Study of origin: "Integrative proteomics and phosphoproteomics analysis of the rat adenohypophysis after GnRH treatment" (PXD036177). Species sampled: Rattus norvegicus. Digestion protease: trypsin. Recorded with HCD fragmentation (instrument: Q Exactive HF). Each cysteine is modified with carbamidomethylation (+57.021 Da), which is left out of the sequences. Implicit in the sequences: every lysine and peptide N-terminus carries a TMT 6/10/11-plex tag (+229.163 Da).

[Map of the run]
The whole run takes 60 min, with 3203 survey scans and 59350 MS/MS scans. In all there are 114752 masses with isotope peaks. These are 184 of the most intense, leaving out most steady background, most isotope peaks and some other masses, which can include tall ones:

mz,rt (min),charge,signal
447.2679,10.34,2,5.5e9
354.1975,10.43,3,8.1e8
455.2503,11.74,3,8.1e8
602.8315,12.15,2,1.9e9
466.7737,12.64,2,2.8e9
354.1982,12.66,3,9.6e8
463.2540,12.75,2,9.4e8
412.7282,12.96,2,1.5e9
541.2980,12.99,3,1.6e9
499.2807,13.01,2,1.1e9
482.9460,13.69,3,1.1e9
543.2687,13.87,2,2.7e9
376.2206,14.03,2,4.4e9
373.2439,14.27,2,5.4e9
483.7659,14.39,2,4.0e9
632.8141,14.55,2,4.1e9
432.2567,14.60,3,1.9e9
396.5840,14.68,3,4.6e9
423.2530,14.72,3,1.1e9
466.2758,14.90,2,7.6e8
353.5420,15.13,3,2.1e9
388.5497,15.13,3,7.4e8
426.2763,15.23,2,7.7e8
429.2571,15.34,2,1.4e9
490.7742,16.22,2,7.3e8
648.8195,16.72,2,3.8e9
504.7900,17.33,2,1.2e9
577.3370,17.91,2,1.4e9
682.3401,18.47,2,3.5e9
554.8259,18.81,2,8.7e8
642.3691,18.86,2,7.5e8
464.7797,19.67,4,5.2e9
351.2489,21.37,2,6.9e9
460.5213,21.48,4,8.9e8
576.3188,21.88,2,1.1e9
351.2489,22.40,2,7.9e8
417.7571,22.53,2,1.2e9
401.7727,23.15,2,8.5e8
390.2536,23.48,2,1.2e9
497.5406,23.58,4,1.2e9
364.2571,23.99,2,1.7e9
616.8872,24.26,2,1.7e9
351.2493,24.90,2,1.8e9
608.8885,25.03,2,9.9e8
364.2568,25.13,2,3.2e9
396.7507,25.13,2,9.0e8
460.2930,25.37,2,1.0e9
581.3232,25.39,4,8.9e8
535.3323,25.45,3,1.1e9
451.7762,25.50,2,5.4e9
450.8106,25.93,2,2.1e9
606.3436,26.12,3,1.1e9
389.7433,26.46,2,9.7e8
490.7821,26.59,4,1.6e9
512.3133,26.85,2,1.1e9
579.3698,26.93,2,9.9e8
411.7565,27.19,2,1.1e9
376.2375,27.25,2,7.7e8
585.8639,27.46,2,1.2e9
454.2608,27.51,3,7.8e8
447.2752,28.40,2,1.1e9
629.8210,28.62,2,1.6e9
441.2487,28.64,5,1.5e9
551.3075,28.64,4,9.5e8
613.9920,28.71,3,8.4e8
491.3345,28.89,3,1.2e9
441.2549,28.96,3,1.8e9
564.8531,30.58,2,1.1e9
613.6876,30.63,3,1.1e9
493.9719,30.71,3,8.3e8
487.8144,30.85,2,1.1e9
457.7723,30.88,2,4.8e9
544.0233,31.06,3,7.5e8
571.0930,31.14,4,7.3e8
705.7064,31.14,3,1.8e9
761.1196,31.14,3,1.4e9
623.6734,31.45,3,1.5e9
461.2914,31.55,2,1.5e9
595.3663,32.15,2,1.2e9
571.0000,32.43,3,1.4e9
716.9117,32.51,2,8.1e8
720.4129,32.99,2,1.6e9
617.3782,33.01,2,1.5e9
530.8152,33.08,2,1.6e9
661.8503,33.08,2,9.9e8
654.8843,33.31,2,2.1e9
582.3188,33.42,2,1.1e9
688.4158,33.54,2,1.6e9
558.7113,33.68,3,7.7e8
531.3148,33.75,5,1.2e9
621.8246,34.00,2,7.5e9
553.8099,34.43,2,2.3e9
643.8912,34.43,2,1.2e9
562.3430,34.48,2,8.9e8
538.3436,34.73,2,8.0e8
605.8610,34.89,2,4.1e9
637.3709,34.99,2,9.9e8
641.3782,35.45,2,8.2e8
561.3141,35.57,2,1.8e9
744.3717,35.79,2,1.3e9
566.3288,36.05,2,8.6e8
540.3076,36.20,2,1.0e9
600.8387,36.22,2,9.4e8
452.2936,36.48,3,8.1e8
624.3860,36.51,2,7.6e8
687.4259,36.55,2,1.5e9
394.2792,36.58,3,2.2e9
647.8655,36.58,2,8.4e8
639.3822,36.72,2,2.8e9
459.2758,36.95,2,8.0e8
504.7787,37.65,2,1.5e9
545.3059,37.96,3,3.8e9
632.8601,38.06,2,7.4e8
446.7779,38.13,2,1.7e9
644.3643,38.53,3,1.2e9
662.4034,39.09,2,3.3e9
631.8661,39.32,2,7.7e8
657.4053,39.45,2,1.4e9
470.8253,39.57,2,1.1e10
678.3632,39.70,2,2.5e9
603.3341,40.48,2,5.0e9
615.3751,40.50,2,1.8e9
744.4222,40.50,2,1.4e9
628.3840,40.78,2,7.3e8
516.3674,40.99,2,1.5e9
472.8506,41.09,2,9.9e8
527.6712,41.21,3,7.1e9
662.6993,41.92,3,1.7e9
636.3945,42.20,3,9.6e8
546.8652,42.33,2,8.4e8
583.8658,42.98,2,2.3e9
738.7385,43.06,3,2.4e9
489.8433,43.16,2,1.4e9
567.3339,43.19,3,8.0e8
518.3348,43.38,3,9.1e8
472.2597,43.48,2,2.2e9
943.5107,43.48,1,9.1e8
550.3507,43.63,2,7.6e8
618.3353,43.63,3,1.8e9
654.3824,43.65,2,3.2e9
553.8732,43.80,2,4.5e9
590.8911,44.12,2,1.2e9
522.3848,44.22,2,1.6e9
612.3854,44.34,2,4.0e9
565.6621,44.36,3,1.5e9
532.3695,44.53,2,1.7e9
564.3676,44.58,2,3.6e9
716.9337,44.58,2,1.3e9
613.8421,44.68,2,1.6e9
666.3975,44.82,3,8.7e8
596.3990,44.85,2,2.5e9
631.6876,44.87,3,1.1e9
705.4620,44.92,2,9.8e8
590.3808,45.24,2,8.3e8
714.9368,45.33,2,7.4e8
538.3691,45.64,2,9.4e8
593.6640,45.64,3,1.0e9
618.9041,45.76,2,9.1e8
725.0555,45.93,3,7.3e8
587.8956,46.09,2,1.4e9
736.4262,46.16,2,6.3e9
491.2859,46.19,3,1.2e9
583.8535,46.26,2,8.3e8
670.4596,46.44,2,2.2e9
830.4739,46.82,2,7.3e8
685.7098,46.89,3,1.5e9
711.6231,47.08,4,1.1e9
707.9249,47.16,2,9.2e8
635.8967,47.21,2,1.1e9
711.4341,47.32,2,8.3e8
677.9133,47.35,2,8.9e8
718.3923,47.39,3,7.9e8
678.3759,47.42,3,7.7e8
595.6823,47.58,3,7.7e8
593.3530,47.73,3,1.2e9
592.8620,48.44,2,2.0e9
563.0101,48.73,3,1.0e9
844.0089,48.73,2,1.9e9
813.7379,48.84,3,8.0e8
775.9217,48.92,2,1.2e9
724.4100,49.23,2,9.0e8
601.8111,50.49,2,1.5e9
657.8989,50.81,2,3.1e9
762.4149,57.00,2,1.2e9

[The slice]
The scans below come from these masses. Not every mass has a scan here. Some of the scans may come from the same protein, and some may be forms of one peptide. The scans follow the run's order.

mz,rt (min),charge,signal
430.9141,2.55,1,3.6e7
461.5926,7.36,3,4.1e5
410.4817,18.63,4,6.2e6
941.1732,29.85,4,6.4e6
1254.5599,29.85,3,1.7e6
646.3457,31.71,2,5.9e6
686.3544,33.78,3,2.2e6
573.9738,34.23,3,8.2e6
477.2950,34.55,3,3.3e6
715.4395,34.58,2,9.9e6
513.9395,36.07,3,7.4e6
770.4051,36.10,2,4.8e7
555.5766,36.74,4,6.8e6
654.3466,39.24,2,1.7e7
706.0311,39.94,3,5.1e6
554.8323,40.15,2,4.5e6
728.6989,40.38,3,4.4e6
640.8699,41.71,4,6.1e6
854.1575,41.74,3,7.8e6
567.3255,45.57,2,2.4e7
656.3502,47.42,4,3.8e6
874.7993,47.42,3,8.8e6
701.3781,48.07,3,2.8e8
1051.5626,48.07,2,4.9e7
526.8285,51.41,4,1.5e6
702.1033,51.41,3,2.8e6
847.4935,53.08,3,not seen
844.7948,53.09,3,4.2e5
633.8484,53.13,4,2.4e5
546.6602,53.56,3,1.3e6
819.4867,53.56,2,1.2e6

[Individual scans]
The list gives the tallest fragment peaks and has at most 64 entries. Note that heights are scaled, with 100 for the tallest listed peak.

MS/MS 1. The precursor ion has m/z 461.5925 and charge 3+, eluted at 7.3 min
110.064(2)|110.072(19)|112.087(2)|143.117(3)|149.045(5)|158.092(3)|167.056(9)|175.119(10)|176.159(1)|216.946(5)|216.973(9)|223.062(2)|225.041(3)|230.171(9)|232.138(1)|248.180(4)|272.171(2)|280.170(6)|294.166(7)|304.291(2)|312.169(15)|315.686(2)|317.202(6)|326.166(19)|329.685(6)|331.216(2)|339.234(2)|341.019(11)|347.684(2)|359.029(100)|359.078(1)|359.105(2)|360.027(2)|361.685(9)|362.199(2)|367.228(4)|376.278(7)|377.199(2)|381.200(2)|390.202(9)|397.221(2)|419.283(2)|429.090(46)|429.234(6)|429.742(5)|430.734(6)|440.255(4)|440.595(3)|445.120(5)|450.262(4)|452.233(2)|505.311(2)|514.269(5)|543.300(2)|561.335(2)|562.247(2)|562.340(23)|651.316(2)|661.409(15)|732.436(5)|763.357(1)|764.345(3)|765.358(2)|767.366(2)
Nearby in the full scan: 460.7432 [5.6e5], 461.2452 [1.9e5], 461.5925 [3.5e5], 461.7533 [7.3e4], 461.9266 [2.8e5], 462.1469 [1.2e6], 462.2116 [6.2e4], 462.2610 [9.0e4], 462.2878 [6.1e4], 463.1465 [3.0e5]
Leading candidate: HM[Oxidation]HAVGEK [high]
Protein: Aprataxin (Aptx, Q8K4H4)
Annotated peaks: imm H at 110.072 | whole tag at 230.171 | b3 2+ at 326.166 | a1 at 339.234 | b4 2+ at 361.685 | b1 at 367.228 | y1 at 376.278 | y2 at 505.311 | b2 at 514.269 | y3 at 562.340 | b3 at 651.316 | y4 at 661.409 | y5 at 732.436

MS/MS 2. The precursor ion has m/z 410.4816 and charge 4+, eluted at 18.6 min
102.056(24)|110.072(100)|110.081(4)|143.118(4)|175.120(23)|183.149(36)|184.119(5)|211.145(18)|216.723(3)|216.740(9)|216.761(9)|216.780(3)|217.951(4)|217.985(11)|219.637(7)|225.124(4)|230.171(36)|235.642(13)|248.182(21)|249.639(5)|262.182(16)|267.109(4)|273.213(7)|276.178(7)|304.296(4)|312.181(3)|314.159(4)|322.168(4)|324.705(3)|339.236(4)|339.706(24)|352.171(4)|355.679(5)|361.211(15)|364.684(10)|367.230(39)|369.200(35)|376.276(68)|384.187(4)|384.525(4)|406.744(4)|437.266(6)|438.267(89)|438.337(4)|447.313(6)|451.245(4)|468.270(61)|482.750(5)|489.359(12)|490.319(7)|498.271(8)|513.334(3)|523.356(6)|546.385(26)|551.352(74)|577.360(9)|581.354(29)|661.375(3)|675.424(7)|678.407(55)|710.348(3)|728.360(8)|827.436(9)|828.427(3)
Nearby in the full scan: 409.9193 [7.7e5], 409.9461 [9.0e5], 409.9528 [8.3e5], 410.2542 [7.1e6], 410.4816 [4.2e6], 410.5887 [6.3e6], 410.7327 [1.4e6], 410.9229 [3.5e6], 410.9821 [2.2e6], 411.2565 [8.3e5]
Leading candidate: MHETVHEGLK [high]
Protein: Protein O-glucosyltransferase 3 (Poglut3, Q566E5)
Annotated peaks: imm E at 102.056 | imm H at 110.072 | whole tag at 230.171 | b2 2+ at 249.639 | b3 2+ at 314.159 | b6 3+ at 322.168 | b4-H2O 2+ at 355.679 | b1 at 361.211 | b4 2+ at 364.684 | y1 at 376.276 | b8 3+ at 384.187 | b8 3+ 13C at 384.525 | y5 2+ at 406.744 | b6 2+ at 482.750 | y2 at 489.359 | b2 at 498.271 | y3 at 546.385 | y4 at 675.424 | b4-H2O at 710.348 | b4 at 728.360 | b5 at 827.436
Likely also present: HALPLVGHR, charge 3, m/z 410.25; its peaks: y1 at 175.120 | y3 at 369.200 | b2 at 438.267 | y4 at 468.270 | b3 at 551.352 | y5 at 581.354 | y6 at 678.407

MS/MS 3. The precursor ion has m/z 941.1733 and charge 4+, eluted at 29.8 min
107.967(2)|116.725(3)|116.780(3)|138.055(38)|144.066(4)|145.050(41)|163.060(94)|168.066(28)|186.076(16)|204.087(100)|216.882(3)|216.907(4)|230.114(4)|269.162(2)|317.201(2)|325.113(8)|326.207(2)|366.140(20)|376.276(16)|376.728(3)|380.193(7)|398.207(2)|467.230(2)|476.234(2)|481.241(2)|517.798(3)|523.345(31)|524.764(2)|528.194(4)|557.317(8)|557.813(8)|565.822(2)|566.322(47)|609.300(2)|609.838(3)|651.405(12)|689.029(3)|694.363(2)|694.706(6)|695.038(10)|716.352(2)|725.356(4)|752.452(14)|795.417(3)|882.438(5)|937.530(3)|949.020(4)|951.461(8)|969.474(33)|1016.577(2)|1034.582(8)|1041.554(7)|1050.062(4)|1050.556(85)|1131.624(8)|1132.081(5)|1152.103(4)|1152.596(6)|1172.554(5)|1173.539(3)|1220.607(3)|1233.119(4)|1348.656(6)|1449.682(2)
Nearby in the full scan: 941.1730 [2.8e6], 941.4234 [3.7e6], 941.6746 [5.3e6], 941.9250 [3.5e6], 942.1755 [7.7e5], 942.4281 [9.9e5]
Leading candidate: N[Glycan:HexNAc2Hex9]FTSSPPGQTQFK [fairly high]
Protein: Protein O-glucosyltransferase 3 (Poglut3, Q566E5)
Annotated peaks: oxonium HexNAc fragment at 138.055 | oxonium HexNAc fragment at 144.066 | oxonium HexNAc-2H2O at 168.066 | oxonium HexNAc-H2O at 186.076 | oxonium HexNAc at 204.087 | int. QT at 230.114 | y3 2+ at 326.207 | oxonium HexHexNAc at 366.140 | y1 at 376.276 | y4 2+ at 376.728 | int. PPGQ at 380.193 | int. PPGQT at 481.241 | y7 2+ at 517.798 | y2 at 523.345 | oxonium Hex2HexNAc at 528.194 | y8-H2O 2+ at 557.317 | y8-NH3 2+ at 557.813 | y8 2+ at 566.322 | int. PPGQTQ at 609.300 | y9 2+ at 609.838 | y3 at 651.405 | y4 at 752.452 | y6 at 937.530 | Y0 2+ at 949.020 | y7-H2O at 1016.577 | y7 at 1034.582 | Y1 2+ at 1050.556 | Y2 2+ at 1152.103 | Y2 2+ 13C at 1152.596 | Y3 2+ at 1233.119

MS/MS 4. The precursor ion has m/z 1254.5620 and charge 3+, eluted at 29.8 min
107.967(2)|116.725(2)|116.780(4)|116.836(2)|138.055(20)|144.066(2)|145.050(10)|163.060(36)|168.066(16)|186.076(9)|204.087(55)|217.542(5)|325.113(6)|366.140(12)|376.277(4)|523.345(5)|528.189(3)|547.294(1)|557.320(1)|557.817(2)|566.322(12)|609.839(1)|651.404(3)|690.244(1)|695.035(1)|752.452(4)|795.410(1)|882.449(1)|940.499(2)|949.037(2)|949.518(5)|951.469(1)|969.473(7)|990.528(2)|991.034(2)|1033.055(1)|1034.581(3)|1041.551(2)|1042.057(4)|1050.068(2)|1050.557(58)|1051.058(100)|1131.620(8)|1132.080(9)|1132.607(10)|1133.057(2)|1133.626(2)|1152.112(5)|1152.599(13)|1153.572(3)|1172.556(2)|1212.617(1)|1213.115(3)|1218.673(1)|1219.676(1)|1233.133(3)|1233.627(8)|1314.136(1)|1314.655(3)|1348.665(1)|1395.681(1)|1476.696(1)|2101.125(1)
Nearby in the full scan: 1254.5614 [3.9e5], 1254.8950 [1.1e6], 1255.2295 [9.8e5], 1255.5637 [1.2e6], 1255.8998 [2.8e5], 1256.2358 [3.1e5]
Leading candidate: N[Glycan:HexNAc2Hex9]FTSSPPGQTQFK [fairly high]
Protein: Protein O-glucosyltransferase 3 (Poglut3, Q566E5)
Annotated peaks: oxonium HexNAc fragment at 138.055 | oxonium HexNAc fragment at 144.066 | oxonium HexNAc-2H2O at 168.066 | oxonium HexNAc-H2O at 186.076 | oxonium HexNAc at 204.087 | oxonium HexHexNAc at 366.140 | y1 at 376.277 | y2 at 523.345 | oxonium Hex2HexNAc at 528.189 | y8-H2O 2+ at 557.320 | y8 2+ at 566.322 | y9 2+ at 609.839 | y3 at 651.404 | y4 at 752.452 | y7 at 1034.581 | Y1 2+ at 1050.557 | Y1 2+ 13C at 1051.058 | y9 at 1218.673 | y9 13C at 1219.676 | Y3 2+ at 1233.133 | Y3 2+ 13C at 1233.627

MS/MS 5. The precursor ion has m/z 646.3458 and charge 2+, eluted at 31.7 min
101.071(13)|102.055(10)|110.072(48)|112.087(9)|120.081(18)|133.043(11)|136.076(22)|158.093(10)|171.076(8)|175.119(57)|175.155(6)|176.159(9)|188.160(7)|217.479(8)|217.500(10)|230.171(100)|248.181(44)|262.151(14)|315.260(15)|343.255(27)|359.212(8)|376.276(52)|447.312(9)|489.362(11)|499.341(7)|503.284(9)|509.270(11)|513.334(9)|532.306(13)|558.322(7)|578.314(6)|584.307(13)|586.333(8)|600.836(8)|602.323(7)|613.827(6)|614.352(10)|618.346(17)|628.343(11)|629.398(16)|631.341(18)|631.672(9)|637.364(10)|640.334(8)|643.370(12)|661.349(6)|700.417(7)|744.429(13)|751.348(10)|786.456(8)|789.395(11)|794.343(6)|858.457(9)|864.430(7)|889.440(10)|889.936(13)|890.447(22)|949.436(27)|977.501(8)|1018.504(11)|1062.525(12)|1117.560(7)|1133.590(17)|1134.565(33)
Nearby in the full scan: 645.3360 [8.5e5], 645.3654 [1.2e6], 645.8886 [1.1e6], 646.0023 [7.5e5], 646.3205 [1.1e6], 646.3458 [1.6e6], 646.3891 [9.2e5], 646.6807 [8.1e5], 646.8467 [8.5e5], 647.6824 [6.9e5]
Leading candidate: LCGALGGCVR [high]
Protein: Integrator complex assembly factor BRAT1 (Brat1, D3ZSM9)
Annotated peaks: imm R-NH3 at 112.087 | imm C(cam) at 133.043 | y1-NH3 at 158.093 | y1 at 175.119 | whole tag at 230.171 | a1 at 315.260 | b1 at 343.255 | b2 at 503.284 | a3 at 532.306 | b4 at 631.341 | y6 at 661.349 | b5 at 744.429 | y8 at 789.395 | b7 at 858.457 | y9 at 949.436 | b8 at 1018.504 | b9 at 1117.560

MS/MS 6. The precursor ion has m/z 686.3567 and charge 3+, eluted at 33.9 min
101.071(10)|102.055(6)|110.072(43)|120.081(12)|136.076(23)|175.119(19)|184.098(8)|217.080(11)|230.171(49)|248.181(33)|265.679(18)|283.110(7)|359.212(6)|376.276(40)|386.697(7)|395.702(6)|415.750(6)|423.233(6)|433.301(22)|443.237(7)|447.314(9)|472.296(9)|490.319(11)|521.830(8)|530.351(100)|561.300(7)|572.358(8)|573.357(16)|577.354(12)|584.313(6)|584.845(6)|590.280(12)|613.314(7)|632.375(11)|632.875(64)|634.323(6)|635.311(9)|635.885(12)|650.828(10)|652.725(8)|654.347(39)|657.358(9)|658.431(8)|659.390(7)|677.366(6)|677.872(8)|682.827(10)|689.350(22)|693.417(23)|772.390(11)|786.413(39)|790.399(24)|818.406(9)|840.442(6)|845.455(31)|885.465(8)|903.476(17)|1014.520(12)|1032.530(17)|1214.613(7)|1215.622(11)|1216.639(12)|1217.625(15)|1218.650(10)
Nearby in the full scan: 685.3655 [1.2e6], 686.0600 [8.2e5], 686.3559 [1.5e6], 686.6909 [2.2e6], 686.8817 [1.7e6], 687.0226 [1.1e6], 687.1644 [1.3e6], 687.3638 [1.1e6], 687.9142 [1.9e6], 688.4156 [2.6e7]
Leading candidate: CAEVTLEGQM[Oxidation]YPGK [high]
Protein: LRP chaperone MESD (Mesd, Q5U2R7)
Annotated peaks: imm Q at 101.071 | imm E at 102.055 | imm Y at 136.076 | whole tag at 230.171 | y3 2+ at 265.679 | y1 at 376.276 | y2 at 433.301 | y3 at 530.351 | b3 at 590.280 | y9 2+ at 634.323 | b4 at 689.350 | y4 at 693.417 | b5-H2O at 772.390 | b5 at 790.399 | y5 at 840.442 | b6-H2O at 885.465 | b6 at 903.476 | b7-H2O at 1014.520 | b7 at 1032.530 | b9 at 1217.625

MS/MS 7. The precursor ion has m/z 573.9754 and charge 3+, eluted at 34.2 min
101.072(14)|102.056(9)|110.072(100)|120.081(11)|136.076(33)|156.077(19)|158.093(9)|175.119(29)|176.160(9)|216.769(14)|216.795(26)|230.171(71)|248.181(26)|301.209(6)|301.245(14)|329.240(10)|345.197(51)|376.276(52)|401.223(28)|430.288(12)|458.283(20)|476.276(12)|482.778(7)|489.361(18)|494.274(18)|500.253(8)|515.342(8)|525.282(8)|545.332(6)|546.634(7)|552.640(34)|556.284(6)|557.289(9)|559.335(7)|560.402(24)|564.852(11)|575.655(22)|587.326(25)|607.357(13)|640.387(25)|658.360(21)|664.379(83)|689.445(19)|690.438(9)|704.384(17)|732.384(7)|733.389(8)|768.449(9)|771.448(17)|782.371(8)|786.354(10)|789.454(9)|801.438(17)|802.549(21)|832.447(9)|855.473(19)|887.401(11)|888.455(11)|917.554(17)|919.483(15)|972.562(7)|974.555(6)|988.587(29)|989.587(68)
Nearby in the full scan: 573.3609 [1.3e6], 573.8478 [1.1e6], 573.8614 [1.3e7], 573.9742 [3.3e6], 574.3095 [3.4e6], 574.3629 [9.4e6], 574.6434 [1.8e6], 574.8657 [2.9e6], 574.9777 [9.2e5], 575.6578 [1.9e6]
Leading candidate: VM[Oxidation]LDQSHGLATFR [high]
Protein: Gamma-glutamylaminecyclotransferase (Ggact, Q4KM86)
Annotated peaks: imm Q at 101.072 | imm H at 110.072 | imm F at 120.081 | y1-NH3 at 158.093 | y1 at 175.119 | whole tag at 230.171 | a1 at 301.245 | b1 at 329.240 | y7 2+ at 401.223 | b2 at 476.276 | y4 at 494.274 | y9-NH3 2+ at 500.253 | precursor-CH4SO 3+ at 552.640 | b8 2+ at 557.289 | y5 at 607.357 | b4-CH4SO at 640.387 | y6 at 664.379 | b4 at 704.384 | b5-CH4SO at 768.449 | y7 at 801.438 | b5 at 832.447 | b6 at 919.483

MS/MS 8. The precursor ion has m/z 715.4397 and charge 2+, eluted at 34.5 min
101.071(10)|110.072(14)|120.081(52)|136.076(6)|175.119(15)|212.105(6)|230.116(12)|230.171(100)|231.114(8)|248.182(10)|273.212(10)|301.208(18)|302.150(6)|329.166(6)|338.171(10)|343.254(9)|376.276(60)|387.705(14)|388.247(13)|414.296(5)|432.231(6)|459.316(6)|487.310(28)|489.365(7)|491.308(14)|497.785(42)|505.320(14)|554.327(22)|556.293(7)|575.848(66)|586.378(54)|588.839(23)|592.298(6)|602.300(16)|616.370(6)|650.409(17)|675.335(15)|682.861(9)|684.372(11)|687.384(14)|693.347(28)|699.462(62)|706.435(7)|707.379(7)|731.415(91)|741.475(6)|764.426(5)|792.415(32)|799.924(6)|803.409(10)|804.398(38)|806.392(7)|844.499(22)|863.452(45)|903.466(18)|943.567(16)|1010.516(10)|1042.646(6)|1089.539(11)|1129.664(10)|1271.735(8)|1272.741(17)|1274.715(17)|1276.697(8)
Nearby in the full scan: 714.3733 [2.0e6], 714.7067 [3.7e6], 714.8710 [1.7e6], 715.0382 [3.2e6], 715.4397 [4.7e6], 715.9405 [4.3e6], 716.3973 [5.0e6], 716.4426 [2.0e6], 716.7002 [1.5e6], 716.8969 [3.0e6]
Leading candidate: ASVVIPEEK [high]
Protein: Exostosin glycosyltransferase 2 (Ext2, A0A0G2KAH7)
Annotated peaks: whole tag at 230.171 | a1 at 273.212 | b1 at 301.208 | y1 at 376.276 | a3 at 459.316 | b3 at 487.310 | y2 at 505.320 | b4 at 586.378 | b5 at 699.462 | precursor-H2O 2+ at 706.435 | y4 at 731.415 | y5 at 844.499 | y6 at 943.567 | y7 at 1042.646 | y8 at 1129.664

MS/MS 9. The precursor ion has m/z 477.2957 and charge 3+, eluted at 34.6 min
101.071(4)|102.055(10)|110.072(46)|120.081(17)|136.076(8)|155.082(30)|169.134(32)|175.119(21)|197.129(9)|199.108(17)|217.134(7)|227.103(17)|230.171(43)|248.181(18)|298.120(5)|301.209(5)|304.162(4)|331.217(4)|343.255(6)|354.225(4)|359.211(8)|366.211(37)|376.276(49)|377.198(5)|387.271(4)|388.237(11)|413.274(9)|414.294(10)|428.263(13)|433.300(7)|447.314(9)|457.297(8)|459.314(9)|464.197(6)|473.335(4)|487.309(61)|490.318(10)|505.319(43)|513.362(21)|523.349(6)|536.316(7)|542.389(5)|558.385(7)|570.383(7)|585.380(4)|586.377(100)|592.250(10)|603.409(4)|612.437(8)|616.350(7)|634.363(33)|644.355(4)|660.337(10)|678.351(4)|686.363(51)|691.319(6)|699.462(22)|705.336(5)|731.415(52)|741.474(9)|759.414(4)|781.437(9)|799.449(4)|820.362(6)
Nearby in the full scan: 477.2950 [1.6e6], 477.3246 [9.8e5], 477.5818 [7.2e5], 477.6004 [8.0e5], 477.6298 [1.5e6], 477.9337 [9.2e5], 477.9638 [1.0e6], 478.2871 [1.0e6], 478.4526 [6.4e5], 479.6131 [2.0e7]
Same neutral mass as scan 8, at another charge and at about the same time. Shared peaks include scan 8's b1, b3, b4, b5, y1, y2 and y4.
Leading candidate: ASVVIPEEK [high]
Protein: Exostosin glycosyltransferase 2 (Ext2, A0A0G2KAH7)
Annotated peaks: imm E at 102.055 | int. PE-CO at 199.108 | int. PE at 227.103 | whole tag at 230.171 | b1 at 301.209 | y4 2+ at 366.211 | y1 at 376.276 | b2 at 388.237 | a3 at 459.314 | b3 at 487.309 | y2 at 505.319 | a4 at 558.385 | b4 at 586.377 | y3-H2O at 616.350 | y3 at 634.363 | b5 at 699.462 | y4 at 731.415

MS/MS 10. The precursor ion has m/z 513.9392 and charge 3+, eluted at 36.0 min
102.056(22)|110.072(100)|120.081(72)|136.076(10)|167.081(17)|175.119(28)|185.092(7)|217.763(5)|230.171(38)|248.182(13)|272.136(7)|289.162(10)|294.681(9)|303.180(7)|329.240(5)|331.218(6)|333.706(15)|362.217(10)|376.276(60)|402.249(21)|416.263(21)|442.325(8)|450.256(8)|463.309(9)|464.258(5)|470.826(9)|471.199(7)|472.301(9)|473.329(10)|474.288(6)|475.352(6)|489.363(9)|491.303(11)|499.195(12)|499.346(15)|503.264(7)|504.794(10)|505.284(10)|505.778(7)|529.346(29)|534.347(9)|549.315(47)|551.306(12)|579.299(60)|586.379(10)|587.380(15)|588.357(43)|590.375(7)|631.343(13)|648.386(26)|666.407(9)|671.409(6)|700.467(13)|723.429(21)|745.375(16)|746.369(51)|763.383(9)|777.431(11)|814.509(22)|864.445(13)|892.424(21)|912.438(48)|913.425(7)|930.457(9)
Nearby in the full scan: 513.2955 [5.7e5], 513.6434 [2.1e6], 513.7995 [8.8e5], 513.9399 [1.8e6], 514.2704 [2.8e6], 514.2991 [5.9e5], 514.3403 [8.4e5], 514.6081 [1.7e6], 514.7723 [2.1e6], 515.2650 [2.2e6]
Leading candidate: YGEPSEVFINR [high]
Protein: Paraspeckle component 1 (Pspc1, Q4KLH4)
Annotated peaks: imm E at 102.056 | imm F at 120.081 | imm Y at 136.076 | y1 at 175.119 | whole tag at 230.171 | y2-NH3 at 272.136 | y2 at 289.162 | y3 at 402.249 | b2 at 450.256 | y4 at 549.315 | a3 at 551.306 | b3 at 579.299 | y5 at 648.386 | b5-H2O at 745.375 | b5 at 763.383 | y6 at 777.431 | b6 at 892.424
Likely also present: IMLLNHPDK, charge 3, m/z 513.64; its peaks: y1 at 376.276 | y2 at 491.303 | b3 at 587.380 | y3 at 588.357 | b4 at 700.467 | b5 at 814.509

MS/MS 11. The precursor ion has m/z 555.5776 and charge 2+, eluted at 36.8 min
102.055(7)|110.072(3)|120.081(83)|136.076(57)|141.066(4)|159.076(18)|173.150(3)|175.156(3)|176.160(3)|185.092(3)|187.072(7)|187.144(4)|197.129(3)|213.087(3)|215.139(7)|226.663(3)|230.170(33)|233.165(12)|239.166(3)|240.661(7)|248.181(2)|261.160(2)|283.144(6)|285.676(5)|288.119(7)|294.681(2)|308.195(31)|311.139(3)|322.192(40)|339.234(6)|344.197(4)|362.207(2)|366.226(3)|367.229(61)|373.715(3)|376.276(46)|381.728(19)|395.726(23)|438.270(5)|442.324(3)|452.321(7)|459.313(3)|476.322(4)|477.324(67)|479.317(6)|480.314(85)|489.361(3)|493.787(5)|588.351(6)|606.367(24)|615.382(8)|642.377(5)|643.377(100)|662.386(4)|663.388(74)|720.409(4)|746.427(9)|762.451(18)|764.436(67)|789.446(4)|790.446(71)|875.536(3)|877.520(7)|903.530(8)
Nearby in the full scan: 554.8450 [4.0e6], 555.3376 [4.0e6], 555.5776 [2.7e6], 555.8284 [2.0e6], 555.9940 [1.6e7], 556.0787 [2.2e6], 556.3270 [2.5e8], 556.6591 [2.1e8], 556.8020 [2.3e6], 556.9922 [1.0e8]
Leading candidate: unassigned
Part of the spectrum fits: HIYFITGETK, charge 3, m/z 556.33; its peaks: y1 at 376.276 | y2 at 477.324 | b2 at 480.314 | y3 at 606.367 | b3 at 643.377 | y4 at 663.388 | y5 at 764.436 | b4 at 790.446 | y6 at 877.520 | b5 at 903.530

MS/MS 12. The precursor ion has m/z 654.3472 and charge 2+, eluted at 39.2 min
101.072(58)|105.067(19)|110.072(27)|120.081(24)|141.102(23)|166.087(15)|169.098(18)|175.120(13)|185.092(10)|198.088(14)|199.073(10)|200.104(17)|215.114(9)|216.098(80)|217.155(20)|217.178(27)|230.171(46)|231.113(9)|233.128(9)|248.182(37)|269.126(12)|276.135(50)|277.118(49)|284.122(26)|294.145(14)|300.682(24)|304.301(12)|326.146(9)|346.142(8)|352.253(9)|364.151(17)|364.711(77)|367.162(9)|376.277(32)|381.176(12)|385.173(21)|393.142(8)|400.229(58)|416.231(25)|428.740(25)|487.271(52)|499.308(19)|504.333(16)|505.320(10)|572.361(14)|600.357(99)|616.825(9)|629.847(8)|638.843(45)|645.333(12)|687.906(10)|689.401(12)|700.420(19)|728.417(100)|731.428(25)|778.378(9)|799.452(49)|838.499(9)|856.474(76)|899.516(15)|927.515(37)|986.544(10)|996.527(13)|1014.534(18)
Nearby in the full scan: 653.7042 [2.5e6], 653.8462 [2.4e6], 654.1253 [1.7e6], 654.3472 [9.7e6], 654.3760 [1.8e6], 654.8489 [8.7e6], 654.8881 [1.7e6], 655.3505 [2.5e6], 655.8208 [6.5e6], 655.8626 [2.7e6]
Leading candidate: ADALQAGASQF [high]
Protein: Vesicle-associated membrane protein 2 (Vamp2, P63045) (or a close relative)
Annotated peaks: imm Q at 101.072 | imm F at 120.081 | y1 at 166.087 | int. GAS-H2O at 198.088 | int. AGA at 200.104 | int. GAS at 216.098 | whole tag at 230.171 | y2-H2O at 276.135 | y2-NH3 at 277.118 | y2 at 294.145 | y3-NH3 at 364.151 | y3 at 381.176 | b2 at 416.231 | b3 at 487.271 | a4 at 572.361 | b4 at 600.357 | precursor-H2O 2+ at 645.333 | a5 at 700.420 | b5 at 728.417 | b6 at 799.452 | b7 at 856.474 | a8 at 899.516 | b8 at 927.515 | a9 at 986.544 | b9-H2O at 996.527 | b9 at 1014.534

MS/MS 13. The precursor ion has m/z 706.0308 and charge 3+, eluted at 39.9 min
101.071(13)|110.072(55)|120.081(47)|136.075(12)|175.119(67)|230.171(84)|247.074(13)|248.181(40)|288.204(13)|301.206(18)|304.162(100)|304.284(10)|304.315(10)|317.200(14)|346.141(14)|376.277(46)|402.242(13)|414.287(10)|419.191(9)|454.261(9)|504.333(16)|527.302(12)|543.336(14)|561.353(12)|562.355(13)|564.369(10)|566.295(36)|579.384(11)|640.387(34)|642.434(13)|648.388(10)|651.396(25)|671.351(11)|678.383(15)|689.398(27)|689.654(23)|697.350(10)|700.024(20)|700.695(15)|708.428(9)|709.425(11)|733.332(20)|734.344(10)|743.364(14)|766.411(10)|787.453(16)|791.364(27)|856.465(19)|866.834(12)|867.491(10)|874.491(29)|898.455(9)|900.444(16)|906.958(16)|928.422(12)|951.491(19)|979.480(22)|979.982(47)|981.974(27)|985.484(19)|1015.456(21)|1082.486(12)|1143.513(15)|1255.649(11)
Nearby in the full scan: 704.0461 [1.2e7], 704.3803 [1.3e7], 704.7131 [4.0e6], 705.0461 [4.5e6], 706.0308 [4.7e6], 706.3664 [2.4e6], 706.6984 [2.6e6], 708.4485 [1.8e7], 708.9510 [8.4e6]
Leading candidate: APELFSVQSHCVIDER [high]
Protein: Serine/threonine-protein kinase 16 (Stk16, P57760)
Annotated peaks: imm Q at 101.071 | imm H at 110.072 | imm F at 120.081 | y1 at 175.119 | whole tag at 230.171 | b1 at 301.206 | y2 at 304.162 | y3 at 419.191 | b3 at 527.302 | b4 at 640.387 | precursor-H2O 3+ at 700.024 | b11 2+ at 743.364 | b5 at 787.453 | y6 at 791.364 | b6-H2O at 856.465 | b6 at 874.491 | b14-NH3 2+ at 898.455 | b14 2+ at 906.958 | y7 at 928.422 | y8 at 1015.456 | y9 at 1143.513

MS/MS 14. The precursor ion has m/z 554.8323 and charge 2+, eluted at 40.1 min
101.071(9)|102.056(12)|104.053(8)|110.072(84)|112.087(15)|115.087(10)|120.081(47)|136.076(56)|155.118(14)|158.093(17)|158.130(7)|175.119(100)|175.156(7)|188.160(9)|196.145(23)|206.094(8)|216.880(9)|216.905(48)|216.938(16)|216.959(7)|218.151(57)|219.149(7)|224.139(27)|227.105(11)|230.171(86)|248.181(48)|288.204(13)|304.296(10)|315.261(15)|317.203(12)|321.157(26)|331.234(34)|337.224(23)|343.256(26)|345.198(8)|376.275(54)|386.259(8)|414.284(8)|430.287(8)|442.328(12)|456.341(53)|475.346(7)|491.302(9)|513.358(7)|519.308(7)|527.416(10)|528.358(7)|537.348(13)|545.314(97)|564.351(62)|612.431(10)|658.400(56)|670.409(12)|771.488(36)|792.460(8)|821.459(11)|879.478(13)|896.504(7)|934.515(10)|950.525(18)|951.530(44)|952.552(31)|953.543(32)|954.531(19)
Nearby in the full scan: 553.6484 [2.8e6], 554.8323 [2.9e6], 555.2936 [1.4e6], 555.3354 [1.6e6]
Leading candidate: ISDYLLR [low]
Protein: PNMA family member 5 (Pnma5, D4AEL1), if the peptide is right
Annotated peaks: imm R-NH3 at 112.087 | imm Y at 136.076 | y1-NH3 at 158.093 | y1 at 175.119 | whole tag at 230.171 | y2 at 288.204 | a1 at 315.261 | b1 at 343.256 | b2 at 430.287 | b3 at 545.314 | y4 at 564.351 | b5 at 821.459

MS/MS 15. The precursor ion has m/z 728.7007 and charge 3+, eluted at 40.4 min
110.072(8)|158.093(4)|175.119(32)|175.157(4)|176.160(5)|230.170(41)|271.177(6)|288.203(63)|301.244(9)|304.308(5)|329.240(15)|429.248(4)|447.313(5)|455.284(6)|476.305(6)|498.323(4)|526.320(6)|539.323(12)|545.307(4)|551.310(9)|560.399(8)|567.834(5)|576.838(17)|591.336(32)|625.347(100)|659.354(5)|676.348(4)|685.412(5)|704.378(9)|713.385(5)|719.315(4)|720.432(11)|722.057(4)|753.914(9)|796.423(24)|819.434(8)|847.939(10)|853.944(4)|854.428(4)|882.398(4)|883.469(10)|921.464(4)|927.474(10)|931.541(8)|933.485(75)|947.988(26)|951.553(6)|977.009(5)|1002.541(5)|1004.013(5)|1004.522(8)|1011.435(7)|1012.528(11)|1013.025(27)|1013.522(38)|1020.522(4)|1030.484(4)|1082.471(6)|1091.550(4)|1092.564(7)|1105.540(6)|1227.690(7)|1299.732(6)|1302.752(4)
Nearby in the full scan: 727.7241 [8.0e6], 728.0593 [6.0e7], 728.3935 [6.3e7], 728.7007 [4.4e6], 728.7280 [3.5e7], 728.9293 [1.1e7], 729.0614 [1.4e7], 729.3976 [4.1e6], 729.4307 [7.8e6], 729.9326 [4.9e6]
Leading candidate: EMDNYEAPFHCLAK as its M+1 isotope [medium]
Protein: Intraflagellar transport 27 (Ift27, A0A8I5ZYK4), if the peptide is right
Annotated peaks: imm H at 110.072 | whole tag at 230.170 | y5 2+ at 429.248 | y2 at 447.313 | y7 2+ at 551.310 | y3 at 560.399 | y4 at 720.432 | b5 at 882.398 | b6 at 1011.435 | b7 at 1082.471

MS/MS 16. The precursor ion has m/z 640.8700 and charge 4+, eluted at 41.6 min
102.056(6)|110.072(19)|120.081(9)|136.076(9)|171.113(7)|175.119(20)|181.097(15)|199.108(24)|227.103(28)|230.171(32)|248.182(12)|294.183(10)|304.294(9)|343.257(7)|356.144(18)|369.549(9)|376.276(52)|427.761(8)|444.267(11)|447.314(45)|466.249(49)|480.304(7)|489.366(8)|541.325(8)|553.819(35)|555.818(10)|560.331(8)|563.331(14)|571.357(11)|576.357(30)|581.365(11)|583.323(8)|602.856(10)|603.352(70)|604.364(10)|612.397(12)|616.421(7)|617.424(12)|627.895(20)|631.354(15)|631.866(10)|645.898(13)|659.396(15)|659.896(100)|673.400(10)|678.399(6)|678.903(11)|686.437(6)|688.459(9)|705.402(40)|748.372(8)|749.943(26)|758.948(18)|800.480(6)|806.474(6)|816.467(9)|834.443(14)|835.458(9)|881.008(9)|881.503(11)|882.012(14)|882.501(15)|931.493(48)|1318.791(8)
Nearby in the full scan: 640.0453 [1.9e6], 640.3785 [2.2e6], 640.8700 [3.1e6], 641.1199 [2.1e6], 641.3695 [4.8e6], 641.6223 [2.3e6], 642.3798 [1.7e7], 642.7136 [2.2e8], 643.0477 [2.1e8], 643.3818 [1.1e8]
Leading candidate: KGESVM[Oxidation]VLPTLPEEEAK [high]
Protein: Peroxiredoxin-6 (Prdx6, O35244)
Annotated peaks: imm E at 102.056 | int. PT-CO at 171.113 | int. PT-H2O at 181.097 | int. PT at 199.108 | int. PE at 227.103 | whole tag at 230.171 | int. PEE at 356.144 | y1 at 376.276 | y2 at 447.314 | y6 2+ at 466.249 | b5 2+ at 480.304 | b6 2+ at 553.819 | y3 at 576.357 | b7 2+ at 603.352 | b8 2+ at 659.896 | y4 at 705.402 | b10-H2O 2+ at 749.943 | b10 2+ at 758.948 | b11-H2O 2+ at 806.474 | y5 at 834.443 | y6 at 931.493 | b8 at 1318.791

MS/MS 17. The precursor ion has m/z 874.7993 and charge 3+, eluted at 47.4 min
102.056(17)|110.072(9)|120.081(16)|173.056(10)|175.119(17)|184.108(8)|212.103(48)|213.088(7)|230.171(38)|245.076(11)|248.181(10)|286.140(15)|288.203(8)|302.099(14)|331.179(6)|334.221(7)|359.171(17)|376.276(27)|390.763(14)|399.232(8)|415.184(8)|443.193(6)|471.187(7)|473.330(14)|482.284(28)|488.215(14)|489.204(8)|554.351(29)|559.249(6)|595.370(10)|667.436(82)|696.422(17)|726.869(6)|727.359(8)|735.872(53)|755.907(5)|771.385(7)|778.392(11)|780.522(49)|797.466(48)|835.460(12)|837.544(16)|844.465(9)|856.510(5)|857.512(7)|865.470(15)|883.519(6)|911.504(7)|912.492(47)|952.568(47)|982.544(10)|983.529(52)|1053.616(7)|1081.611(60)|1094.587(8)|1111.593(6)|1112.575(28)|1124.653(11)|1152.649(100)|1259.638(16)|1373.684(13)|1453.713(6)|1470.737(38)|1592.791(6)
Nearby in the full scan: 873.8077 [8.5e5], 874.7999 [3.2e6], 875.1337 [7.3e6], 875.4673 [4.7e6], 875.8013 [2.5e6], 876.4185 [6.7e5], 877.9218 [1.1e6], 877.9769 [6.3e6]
Leading candidate: PGGLLLGDEAPNFEAN[Deamidated]TTIGHIR [high]
Protein: Peroxiredoxin-6 (Prdx6, O35244)
Annotated peaks: imm E at 102.056 | imm H at 110.072 | imm F at 120.081 | int. GD at 173.056 | y1 at 175.119 | int. PN-CO at 184.108 | int. PN at 212.103 | whole tag at 230.171 | int. DE at 245.076 | int. LGD at 286.140 | y2 at 288.203 | int. GDE at 302.099 | int. PNF at 359.171 | y7 2+ at 399.232 | int. LGDE at 415.184 | y4 at 482.284 | int. PNFE at 488.215 | b4 at 554.351 | int. PNFEA at 559.249 | y5 at 595.370 | b5 at 667.436 | y6 at 696.422 | y13-H2O 2+ at 726.869 | y13-NH3 2+ at 727.359 | y13 2+ at 735.872 | y14 2+ at 771.385 | b6 at 780.522 | y7 at 797.466 | b7 at 837.544 | y8 at 912.492 | b8 at 952.568 | y9 at 983.529 | a9 at 1053.616 | b9 at 1081.611 | y10 at 1112.575 | a10 at 1124.653 | b10 at 1152.649 | y11 at 1259.638 | y12 at 1373.684 | y13-NH3 at 1453.713 | y13 at 1470.737

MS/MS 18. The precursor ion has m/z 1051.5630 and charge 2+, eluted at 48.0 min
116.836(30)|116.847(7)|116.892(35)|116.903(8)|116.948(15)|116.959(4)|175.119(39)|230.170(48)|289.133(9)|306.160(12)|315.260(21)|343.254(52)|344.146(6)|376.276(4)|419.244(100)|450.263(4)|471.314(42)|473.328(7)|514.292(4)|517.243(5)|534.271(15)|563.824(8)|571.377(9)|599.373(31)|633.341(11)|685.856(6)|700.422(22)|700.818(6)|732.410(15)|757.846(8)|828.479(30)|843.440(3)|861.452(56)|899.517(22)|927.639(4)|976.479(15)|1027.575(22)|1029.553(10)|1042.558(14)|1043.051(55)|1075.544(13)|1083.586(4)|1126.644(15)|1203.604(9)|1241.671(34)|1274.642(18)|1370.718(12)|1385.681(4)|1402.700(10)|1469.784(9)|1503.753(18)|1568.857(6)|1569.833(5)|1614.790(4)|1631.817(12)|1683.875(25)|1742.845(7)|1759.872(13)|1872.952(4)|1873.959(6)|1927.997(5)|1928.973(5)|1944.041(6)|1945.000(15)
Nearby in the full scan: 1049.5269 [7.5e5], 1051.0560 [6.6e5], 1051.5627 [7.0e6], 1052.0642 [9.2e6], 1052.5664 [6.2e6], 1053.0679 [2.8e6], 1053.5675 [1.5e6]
Leading candidate: LQQTQAQVDEVVDIMR [high]
Protein: Vesicle-associated membrane protein 2 (Vamp2, P63045)
Annotated peaks: y1 at 175.119 | whole tag at 230.170 | y2-NH3 at 289.133 | y2 at 306.160 | a1 at 315.260 | b1 at 343.254 | int. VDE at 344.146 | y3 at 419.244 | b2 at 471.314 | y4-NH3 at 517.243 | y4 at 534.271 | a3 at 571.377 | b3 at 599.373 | y5 at 633.341 | b4 at 700.422 | y6 at 732.410 | b5 at 828.479 | y7-H2O at 843.440 | y7 at 861.452 | b6 at 899.517 | y8 at 976.479 | b7 at 1027.575 | precursor-H2O 2+ at 1042.558 | precursor-NH3 2+ at 1043.051 | y9 at 1075.544 | b8 at 1126.644 | y10 at 1203.604 | b9 at 1241.671 | y11 at 1274.642 | b10 at 1370.718 | y12-NH3 at 1385.681 | y12 at 1402.700 | b11 at 1469.784 | y13 at 1503.753 | b12 at 1568.857 | y14-NH3 at 1614.790 | y14 at 1631.817 | b13 at 1683.875 | y15-NH3 at 1742.845 | y15 at 1759.872 | b15 at 1927.997

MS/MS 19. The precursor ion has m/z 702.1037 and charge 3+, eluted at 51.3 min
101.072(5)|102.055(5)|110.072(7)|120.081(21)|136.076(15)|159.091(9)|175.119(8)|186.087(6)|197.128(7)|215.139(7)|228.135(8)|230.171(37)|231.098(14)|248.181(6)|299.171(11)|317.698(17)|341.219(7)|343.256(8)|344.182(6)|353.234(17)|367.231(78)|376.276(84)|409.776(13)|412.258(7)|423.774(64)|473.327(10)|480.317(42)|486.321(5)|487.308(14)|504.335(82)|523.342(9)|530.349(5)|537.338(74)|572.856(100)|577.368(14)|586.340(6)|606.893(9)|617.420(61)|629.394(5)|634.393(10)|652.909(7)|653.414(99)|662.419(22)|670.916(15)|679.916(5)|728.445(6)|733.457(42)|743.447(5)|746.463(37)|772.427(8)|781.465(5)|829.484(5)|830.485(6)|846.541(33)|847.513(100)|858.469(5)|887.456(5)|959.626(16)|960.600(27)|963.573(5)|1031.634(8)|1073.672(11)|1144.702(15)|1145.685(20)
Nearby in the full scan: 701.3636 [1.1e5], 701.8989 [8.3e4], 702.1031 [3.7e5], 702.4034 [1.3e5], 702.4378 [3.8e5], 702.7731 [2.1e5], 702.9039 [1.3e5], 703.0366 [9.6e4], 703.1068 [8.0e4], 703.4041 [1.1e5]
Leading candidate: HPIGVLLNAITELQK [high]
Protein: Protein MEMO1 (Memo1, Q4QQR9)
Annotated peaks: imm Q at 101.072 | imm E at 102.055 | imm H at 110.072 | int. NA at 186.087 | int. IT-H2O at 197.128 | int. IT at 215.139 | int. LN at 228.135 | whole tag at 230.171 | int. TE at 231.098 | int. LNA at 299.171 | b4 2+ at 317.698 | int. LLN at 341.219 | int. ITE at 344.182 | b1 at 367.231 | y1 at 376.276 | int. LLNA at 412.258 | b6 2+ at 423.774 | b7 2+ at 480.317 | y2-NH3 at 487.308 | y2 at 504.335 | b8 2+ at 537.338 | b9 2+ at 572.856 | b3 at 577.368 | y3 at 617.420 | b10 2+ at 629.394 | b4 at 634.393 | b11-H2O 2+ at 670.916 | b11 2+ at 679.916 | y4-H2O at 728.445 | b5 at 733.457 | y4 at 746.463 | y5-NH3 at 830.485 | b6 at 846.541 | y5 at 847.513 | b7 at 959.626 | y6 at 960.600 | y7 at 1031.634 | b8 at 1073.672 | b9 at 1144.702 | y8 at 1145.685

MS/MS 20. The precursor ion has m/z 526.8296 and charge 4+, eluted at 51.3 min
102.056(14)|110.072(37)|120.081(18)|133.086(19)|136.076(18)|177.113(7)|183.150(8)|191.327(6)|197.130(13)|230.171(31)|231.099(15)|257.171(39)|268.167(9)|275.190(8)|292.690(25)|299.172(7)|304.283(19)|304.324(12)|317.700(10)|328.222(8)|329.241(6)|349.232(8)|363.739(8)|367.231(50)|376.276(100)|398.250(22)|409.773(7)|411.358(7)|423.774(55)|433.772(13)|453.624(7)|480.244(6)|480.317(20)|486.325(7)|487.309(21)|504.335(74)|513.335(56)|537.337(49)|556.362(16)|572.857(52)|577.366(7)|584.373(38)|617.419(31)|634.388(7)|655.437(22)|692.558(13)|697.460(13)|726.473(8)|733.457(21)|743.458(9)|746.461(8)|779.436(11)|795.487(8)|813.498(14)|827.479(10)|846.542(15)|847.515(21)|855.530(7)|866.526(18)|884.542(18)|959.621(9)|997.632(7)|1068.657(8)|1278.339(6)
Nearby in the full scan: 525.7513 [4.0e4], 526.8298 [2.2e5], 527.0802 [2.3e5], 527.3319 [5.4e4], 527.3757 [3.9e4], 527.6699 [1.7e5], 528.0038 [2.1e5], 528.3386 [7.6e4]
The same neutral mass as scan 19, in a different charge state and at about the same time. The peaks in common include that scan's b7 2+, b8 2+, b9 2+, y1, y2, y3, y4 and y5.
Leading candidate: HPIGVLLNAITELQK [high]
Protein: Protein MEMO1 (Memo1, Q4QQR9)
Annotated peaks: imm E at 102.056 | imm H at 110.072 | whole tag at 230.171 | int. TE at 231.099 | int. PIG at 268.167 | int. LNA at 299.172 | b4 2+ at 317.700 | b1 at 367.231 | y1 at 376.276 | b6 2+ at 423.774 | b7 2+ at 480.317 | y2-H2O at 486.325 | y2-NH3 at 487.309 | y2 at 504.335 | b8 2+ at 537.337 | b9 2+ at 572.857 | b3 at 577.366 | y3 at 617.419 | b4 at 634.388 | b5 at 733.457 | y4 at 746.461 | b6 at 846.542 | y5 at 847.515 | b7 at 959.621
Likely also present: VVAGVASALAHK, charge 3, m/z 527.67; its peaks: y2 at 513.335 | y3 at 584.373 | b5 at 655.437 | y4 at 697.460 | b6 at 726.473 | y6 at 855.530 | b8 at 884.542 | b9 at 997.632 | b10 at 1068.657

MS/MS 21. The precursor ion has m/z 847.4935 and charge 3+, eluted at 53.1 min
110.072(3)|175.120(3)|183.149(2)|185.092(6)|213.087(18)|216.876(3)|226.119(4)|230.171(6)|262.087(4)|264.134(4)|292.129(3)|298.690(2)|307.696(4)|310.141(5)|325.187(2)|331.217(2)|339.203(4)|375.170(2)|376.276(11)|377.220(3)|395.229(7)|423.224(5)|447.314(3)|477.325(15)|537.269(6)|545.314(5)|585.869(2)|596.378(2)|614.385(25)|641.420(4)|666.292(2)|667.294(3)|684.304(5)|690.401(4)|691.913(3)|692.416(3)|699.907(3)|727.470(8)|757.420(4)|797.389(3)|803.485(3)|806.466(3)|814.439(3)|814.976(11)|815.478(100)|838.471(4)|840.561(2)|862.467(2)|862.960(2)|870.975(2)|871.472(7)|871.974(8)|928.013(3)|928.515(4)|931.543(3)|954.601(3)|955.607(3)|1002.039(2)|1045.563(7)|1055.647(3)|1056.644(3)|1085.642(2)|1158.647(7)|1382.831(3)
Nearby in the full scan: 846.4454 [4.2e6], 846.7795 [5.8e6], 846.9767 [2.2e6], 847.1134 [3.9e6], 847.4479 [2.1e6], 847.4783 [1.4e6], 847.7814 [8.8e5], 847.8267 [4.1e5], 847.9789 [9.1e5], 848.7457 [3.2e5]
Leading candidate: IAVQMSDAIPQLIQLDQAK [fairly high]
Protein: Engulfment and cell motility protein 3 (Elmo3, Q499U2)
Annotated peaks: whole tag at 230.171 | y1 at 376.276 | y2 at 447.314 | b4 at 641.420 | y4 at 690.401 | y10 2+ at 691.913 | y10 2+ 13C at 692.416 | y5 at 803.485 | y6 at 931.543 | b8 at 1045.563 | b9 at 1158.647 | y10 at 1382.831

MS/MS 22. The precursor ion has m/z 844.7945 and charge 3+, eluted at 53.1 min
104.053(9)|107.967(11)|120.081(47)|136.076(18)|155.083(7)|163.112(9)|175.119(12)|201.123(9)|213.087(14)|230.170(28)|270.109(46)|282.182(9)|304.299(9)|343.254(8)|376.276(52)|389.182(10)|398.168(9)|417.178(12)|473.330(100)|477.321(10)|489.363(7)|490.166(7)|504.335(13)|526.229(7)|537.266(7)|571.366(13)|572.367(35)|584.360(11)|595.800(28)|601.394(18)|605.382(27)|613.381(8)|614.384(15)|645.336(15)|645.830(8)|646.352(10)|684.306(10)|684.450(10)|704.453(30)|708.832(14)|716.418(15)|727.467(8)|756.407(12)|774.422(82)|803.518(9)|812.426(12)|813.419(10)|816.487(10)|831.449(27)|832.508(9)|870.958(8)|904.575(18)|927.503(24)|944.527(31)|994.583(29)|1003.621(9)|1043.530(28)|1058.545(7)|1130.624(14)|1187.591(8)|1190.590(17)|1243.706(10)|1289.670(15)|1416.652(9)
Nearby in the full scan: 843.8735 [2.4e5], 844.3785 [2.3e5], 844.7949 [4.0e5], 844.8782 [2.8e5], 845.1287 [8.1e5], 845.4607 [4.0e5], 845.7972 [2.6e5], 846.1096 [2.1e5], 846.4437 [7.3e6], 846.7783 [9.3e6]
Leading candidate: QLTPEEMENDLVTVVTQK [high]
Protein: CD109 antigen (Cd109, D4A447)
Annotated peaks: imm M at 104.053 | whole tag at 230.170 | y1 at 376.276 | y2 at 504.335 | b3 at 572.367 | y3 at 605.382 | y4 at 704.453 | y5 at 803.518 | y6 at 904.575 | b6 at 927.503 | y7 at 1003.621 | b7 at 1058.545 | b8 at 1187.591 | b10 at 1416.652

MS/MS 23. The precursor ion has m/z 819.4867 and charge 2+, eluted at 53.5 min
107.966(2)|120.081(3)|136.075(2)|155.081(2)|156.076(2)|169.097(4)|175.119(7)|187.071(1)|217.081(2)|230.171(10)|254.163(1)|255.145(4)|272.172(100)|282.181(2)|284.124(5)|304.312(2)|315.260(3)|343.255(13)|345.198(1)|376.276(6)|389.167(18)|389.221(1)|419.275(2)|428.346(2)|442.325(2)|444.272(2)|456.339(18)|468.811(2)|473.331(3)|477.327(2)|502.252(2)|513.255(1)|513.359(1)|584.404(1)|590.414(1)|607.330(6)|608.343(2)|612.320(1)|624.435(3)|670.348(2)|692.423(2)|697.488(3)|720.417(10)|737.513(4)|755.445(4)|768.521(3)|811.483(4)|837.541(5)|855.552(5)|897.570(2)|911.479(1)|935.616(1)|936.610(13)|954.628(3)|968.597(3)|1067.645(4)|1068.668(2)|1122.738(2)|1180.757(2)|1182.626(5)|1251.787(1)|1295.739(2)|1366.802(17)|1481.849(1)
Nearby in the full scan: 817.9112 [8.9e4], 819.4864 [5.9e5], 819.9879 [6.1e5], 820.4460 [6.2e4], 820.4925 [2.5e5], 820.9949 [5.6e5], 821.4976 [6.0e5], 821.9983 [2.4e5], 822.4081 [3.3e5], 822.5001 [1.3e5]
Leading candidate: LLPALCAVLADPR [high]
Protein: Integrator complex assembly factor BRAT1 (Brat1, D3ZSM9)
Annotated peaks: int. PA at 169.097 | y1 at 175.119 | int. AD at 187.071 | whole tag at 230.171 | y2-H2O at 254.163 | y2-NH3 at 255.145 | y2 at 272.172 | int. LPA at 282.181 | int. ADP at 284.124 | a1 at 315.260 | b1 at 343.255 | a2 at 428.346 | b2 at 456.339 | int. PALCAV at 612.320 | b4 at 624.435 | b5 at 737.513 | b7 at 968.597 | b8 at 1067.645 | y11 at 1182.626 | b10 at 1251.787 | y12 at 1295.739 | b11 at 1366.802

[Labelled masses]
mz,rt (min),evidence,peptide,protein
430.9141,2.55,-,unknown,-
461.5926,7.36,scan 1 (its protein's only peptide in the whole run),HM[Oxidation]HAVGEK,Aptx (rests on one peptide)
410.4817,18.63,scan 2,MHETVHEGLK,Poglut3
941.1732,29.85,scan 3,N[Glycan:HexNAc2Hex9]FTSSPPGQTQFK,Poglut3
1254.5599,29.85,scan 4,N[Glycan:HexNAc2Hex9]FTSSPPGQTQFK,Poglut3
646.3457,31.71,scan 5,LCGALGGCVR,Brat1
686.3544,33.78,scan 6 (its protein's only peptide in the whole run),CAEVTLEGQM[Oxidation]YPGK,Mesd (rests on one peptide)
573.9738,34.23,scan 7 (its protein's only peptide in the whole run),VM[Oxidation]LDQSHGLATFR,Ggact (rests on one peptide)
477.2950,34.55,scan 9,ASVVIPEEK,Ext2
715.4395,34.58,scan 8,ASVVIPEEK,Ext2
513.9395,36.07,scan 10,YGEPSEVFINR,Pspc1
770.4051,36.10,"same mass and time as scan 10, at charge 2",YGEPSEVFINR,Pspc1
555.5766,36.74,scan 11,unknown,-
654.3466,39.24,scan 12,ADALQAGASQF,Vamp2 (or a close relative)
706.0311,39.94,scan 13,APELFSVQSHCVIDER,Stk16
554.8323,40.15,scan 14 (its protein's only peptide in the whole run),ISDYLLR (uncertain),"Pnma5, if the peptide is right (rests on one peptide)"
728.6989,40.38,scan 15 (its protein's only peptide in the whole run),EMDNYEAPFHCLAK as its M+1 isotope (uncertain),"Ift27, if the peptide is right (rests on one peptide)"
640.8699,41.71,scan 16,KGESVM[Oxidation]VLPTLPEEEAK,Prdx6
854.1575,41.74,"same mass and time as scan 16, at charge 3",KGESVM[Oxidation]VLPTLPEEEAK,Prdx6
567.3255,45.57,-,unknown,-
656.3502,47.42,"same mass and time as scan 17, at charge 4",PGGLLLGDEAPNFEAN[Deamidated]TTIGHIR,Prdx6
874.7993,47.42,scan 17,PGGLLLGDEAPNFEAN[Deamidated]TTIGHIR,Prdx6
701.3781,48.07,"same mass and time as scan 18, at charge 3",LQQTQAQVDEVVDIMR,Vamp2
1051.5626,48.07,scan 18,LQQTQAQVDEVVDIMR,Vamp2
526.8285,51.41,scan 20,HPIGVLLNAITELQK,Memo1
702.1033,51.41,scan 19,HPIGVLLNAITELQK,Memo1
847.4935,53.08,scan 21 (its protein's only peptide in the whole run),IAVQMSDAIPQLIQLDQAK,Elmo3 (rests on one peptide)
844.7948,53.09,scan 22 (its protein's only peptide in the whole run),QLTPEEMENDLVTVVTQK,Cd109 (rests on one peptide)
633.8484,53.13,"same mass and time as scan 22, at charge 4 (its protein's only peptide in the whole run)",QLTPEEMENDLVTVVTQK,Cd109 (rests on one peptide)
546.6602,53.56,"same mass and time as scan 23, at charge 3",LLPALCAVLADPR,Brat1
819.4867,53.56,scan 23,LLPALCAVLADPR,Brat1

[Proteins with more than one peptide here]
- Scans 2, 3 and 4: 2 peptides of Protein O-glucosyltransferase 3 (Poglut3, Q566E5). These scans cover residues 61-73 and 106-115 of its 508 residues.
- Scans 5 and 23: 2 peptides of Integrator complex assembly factor BRAT1 (Brat1, D3ZSM9). These scans cover residues 8-20 and 415-424 of its 816 residues.
- Scans 12 and 18: 2 peptides of Vesicle-associated membrane protein 2 (Vamp2, P63045). These scans cover residues 32-47 and 67-77 of its 116 residues. 1 of the peptides could also come from a close relative.
- Scans 16 and 17: 2 peptides of Peroxiredoxin-6 (Prdx6, O35244). These scans cover residues 2-24 and 183-199 of its 224 residues.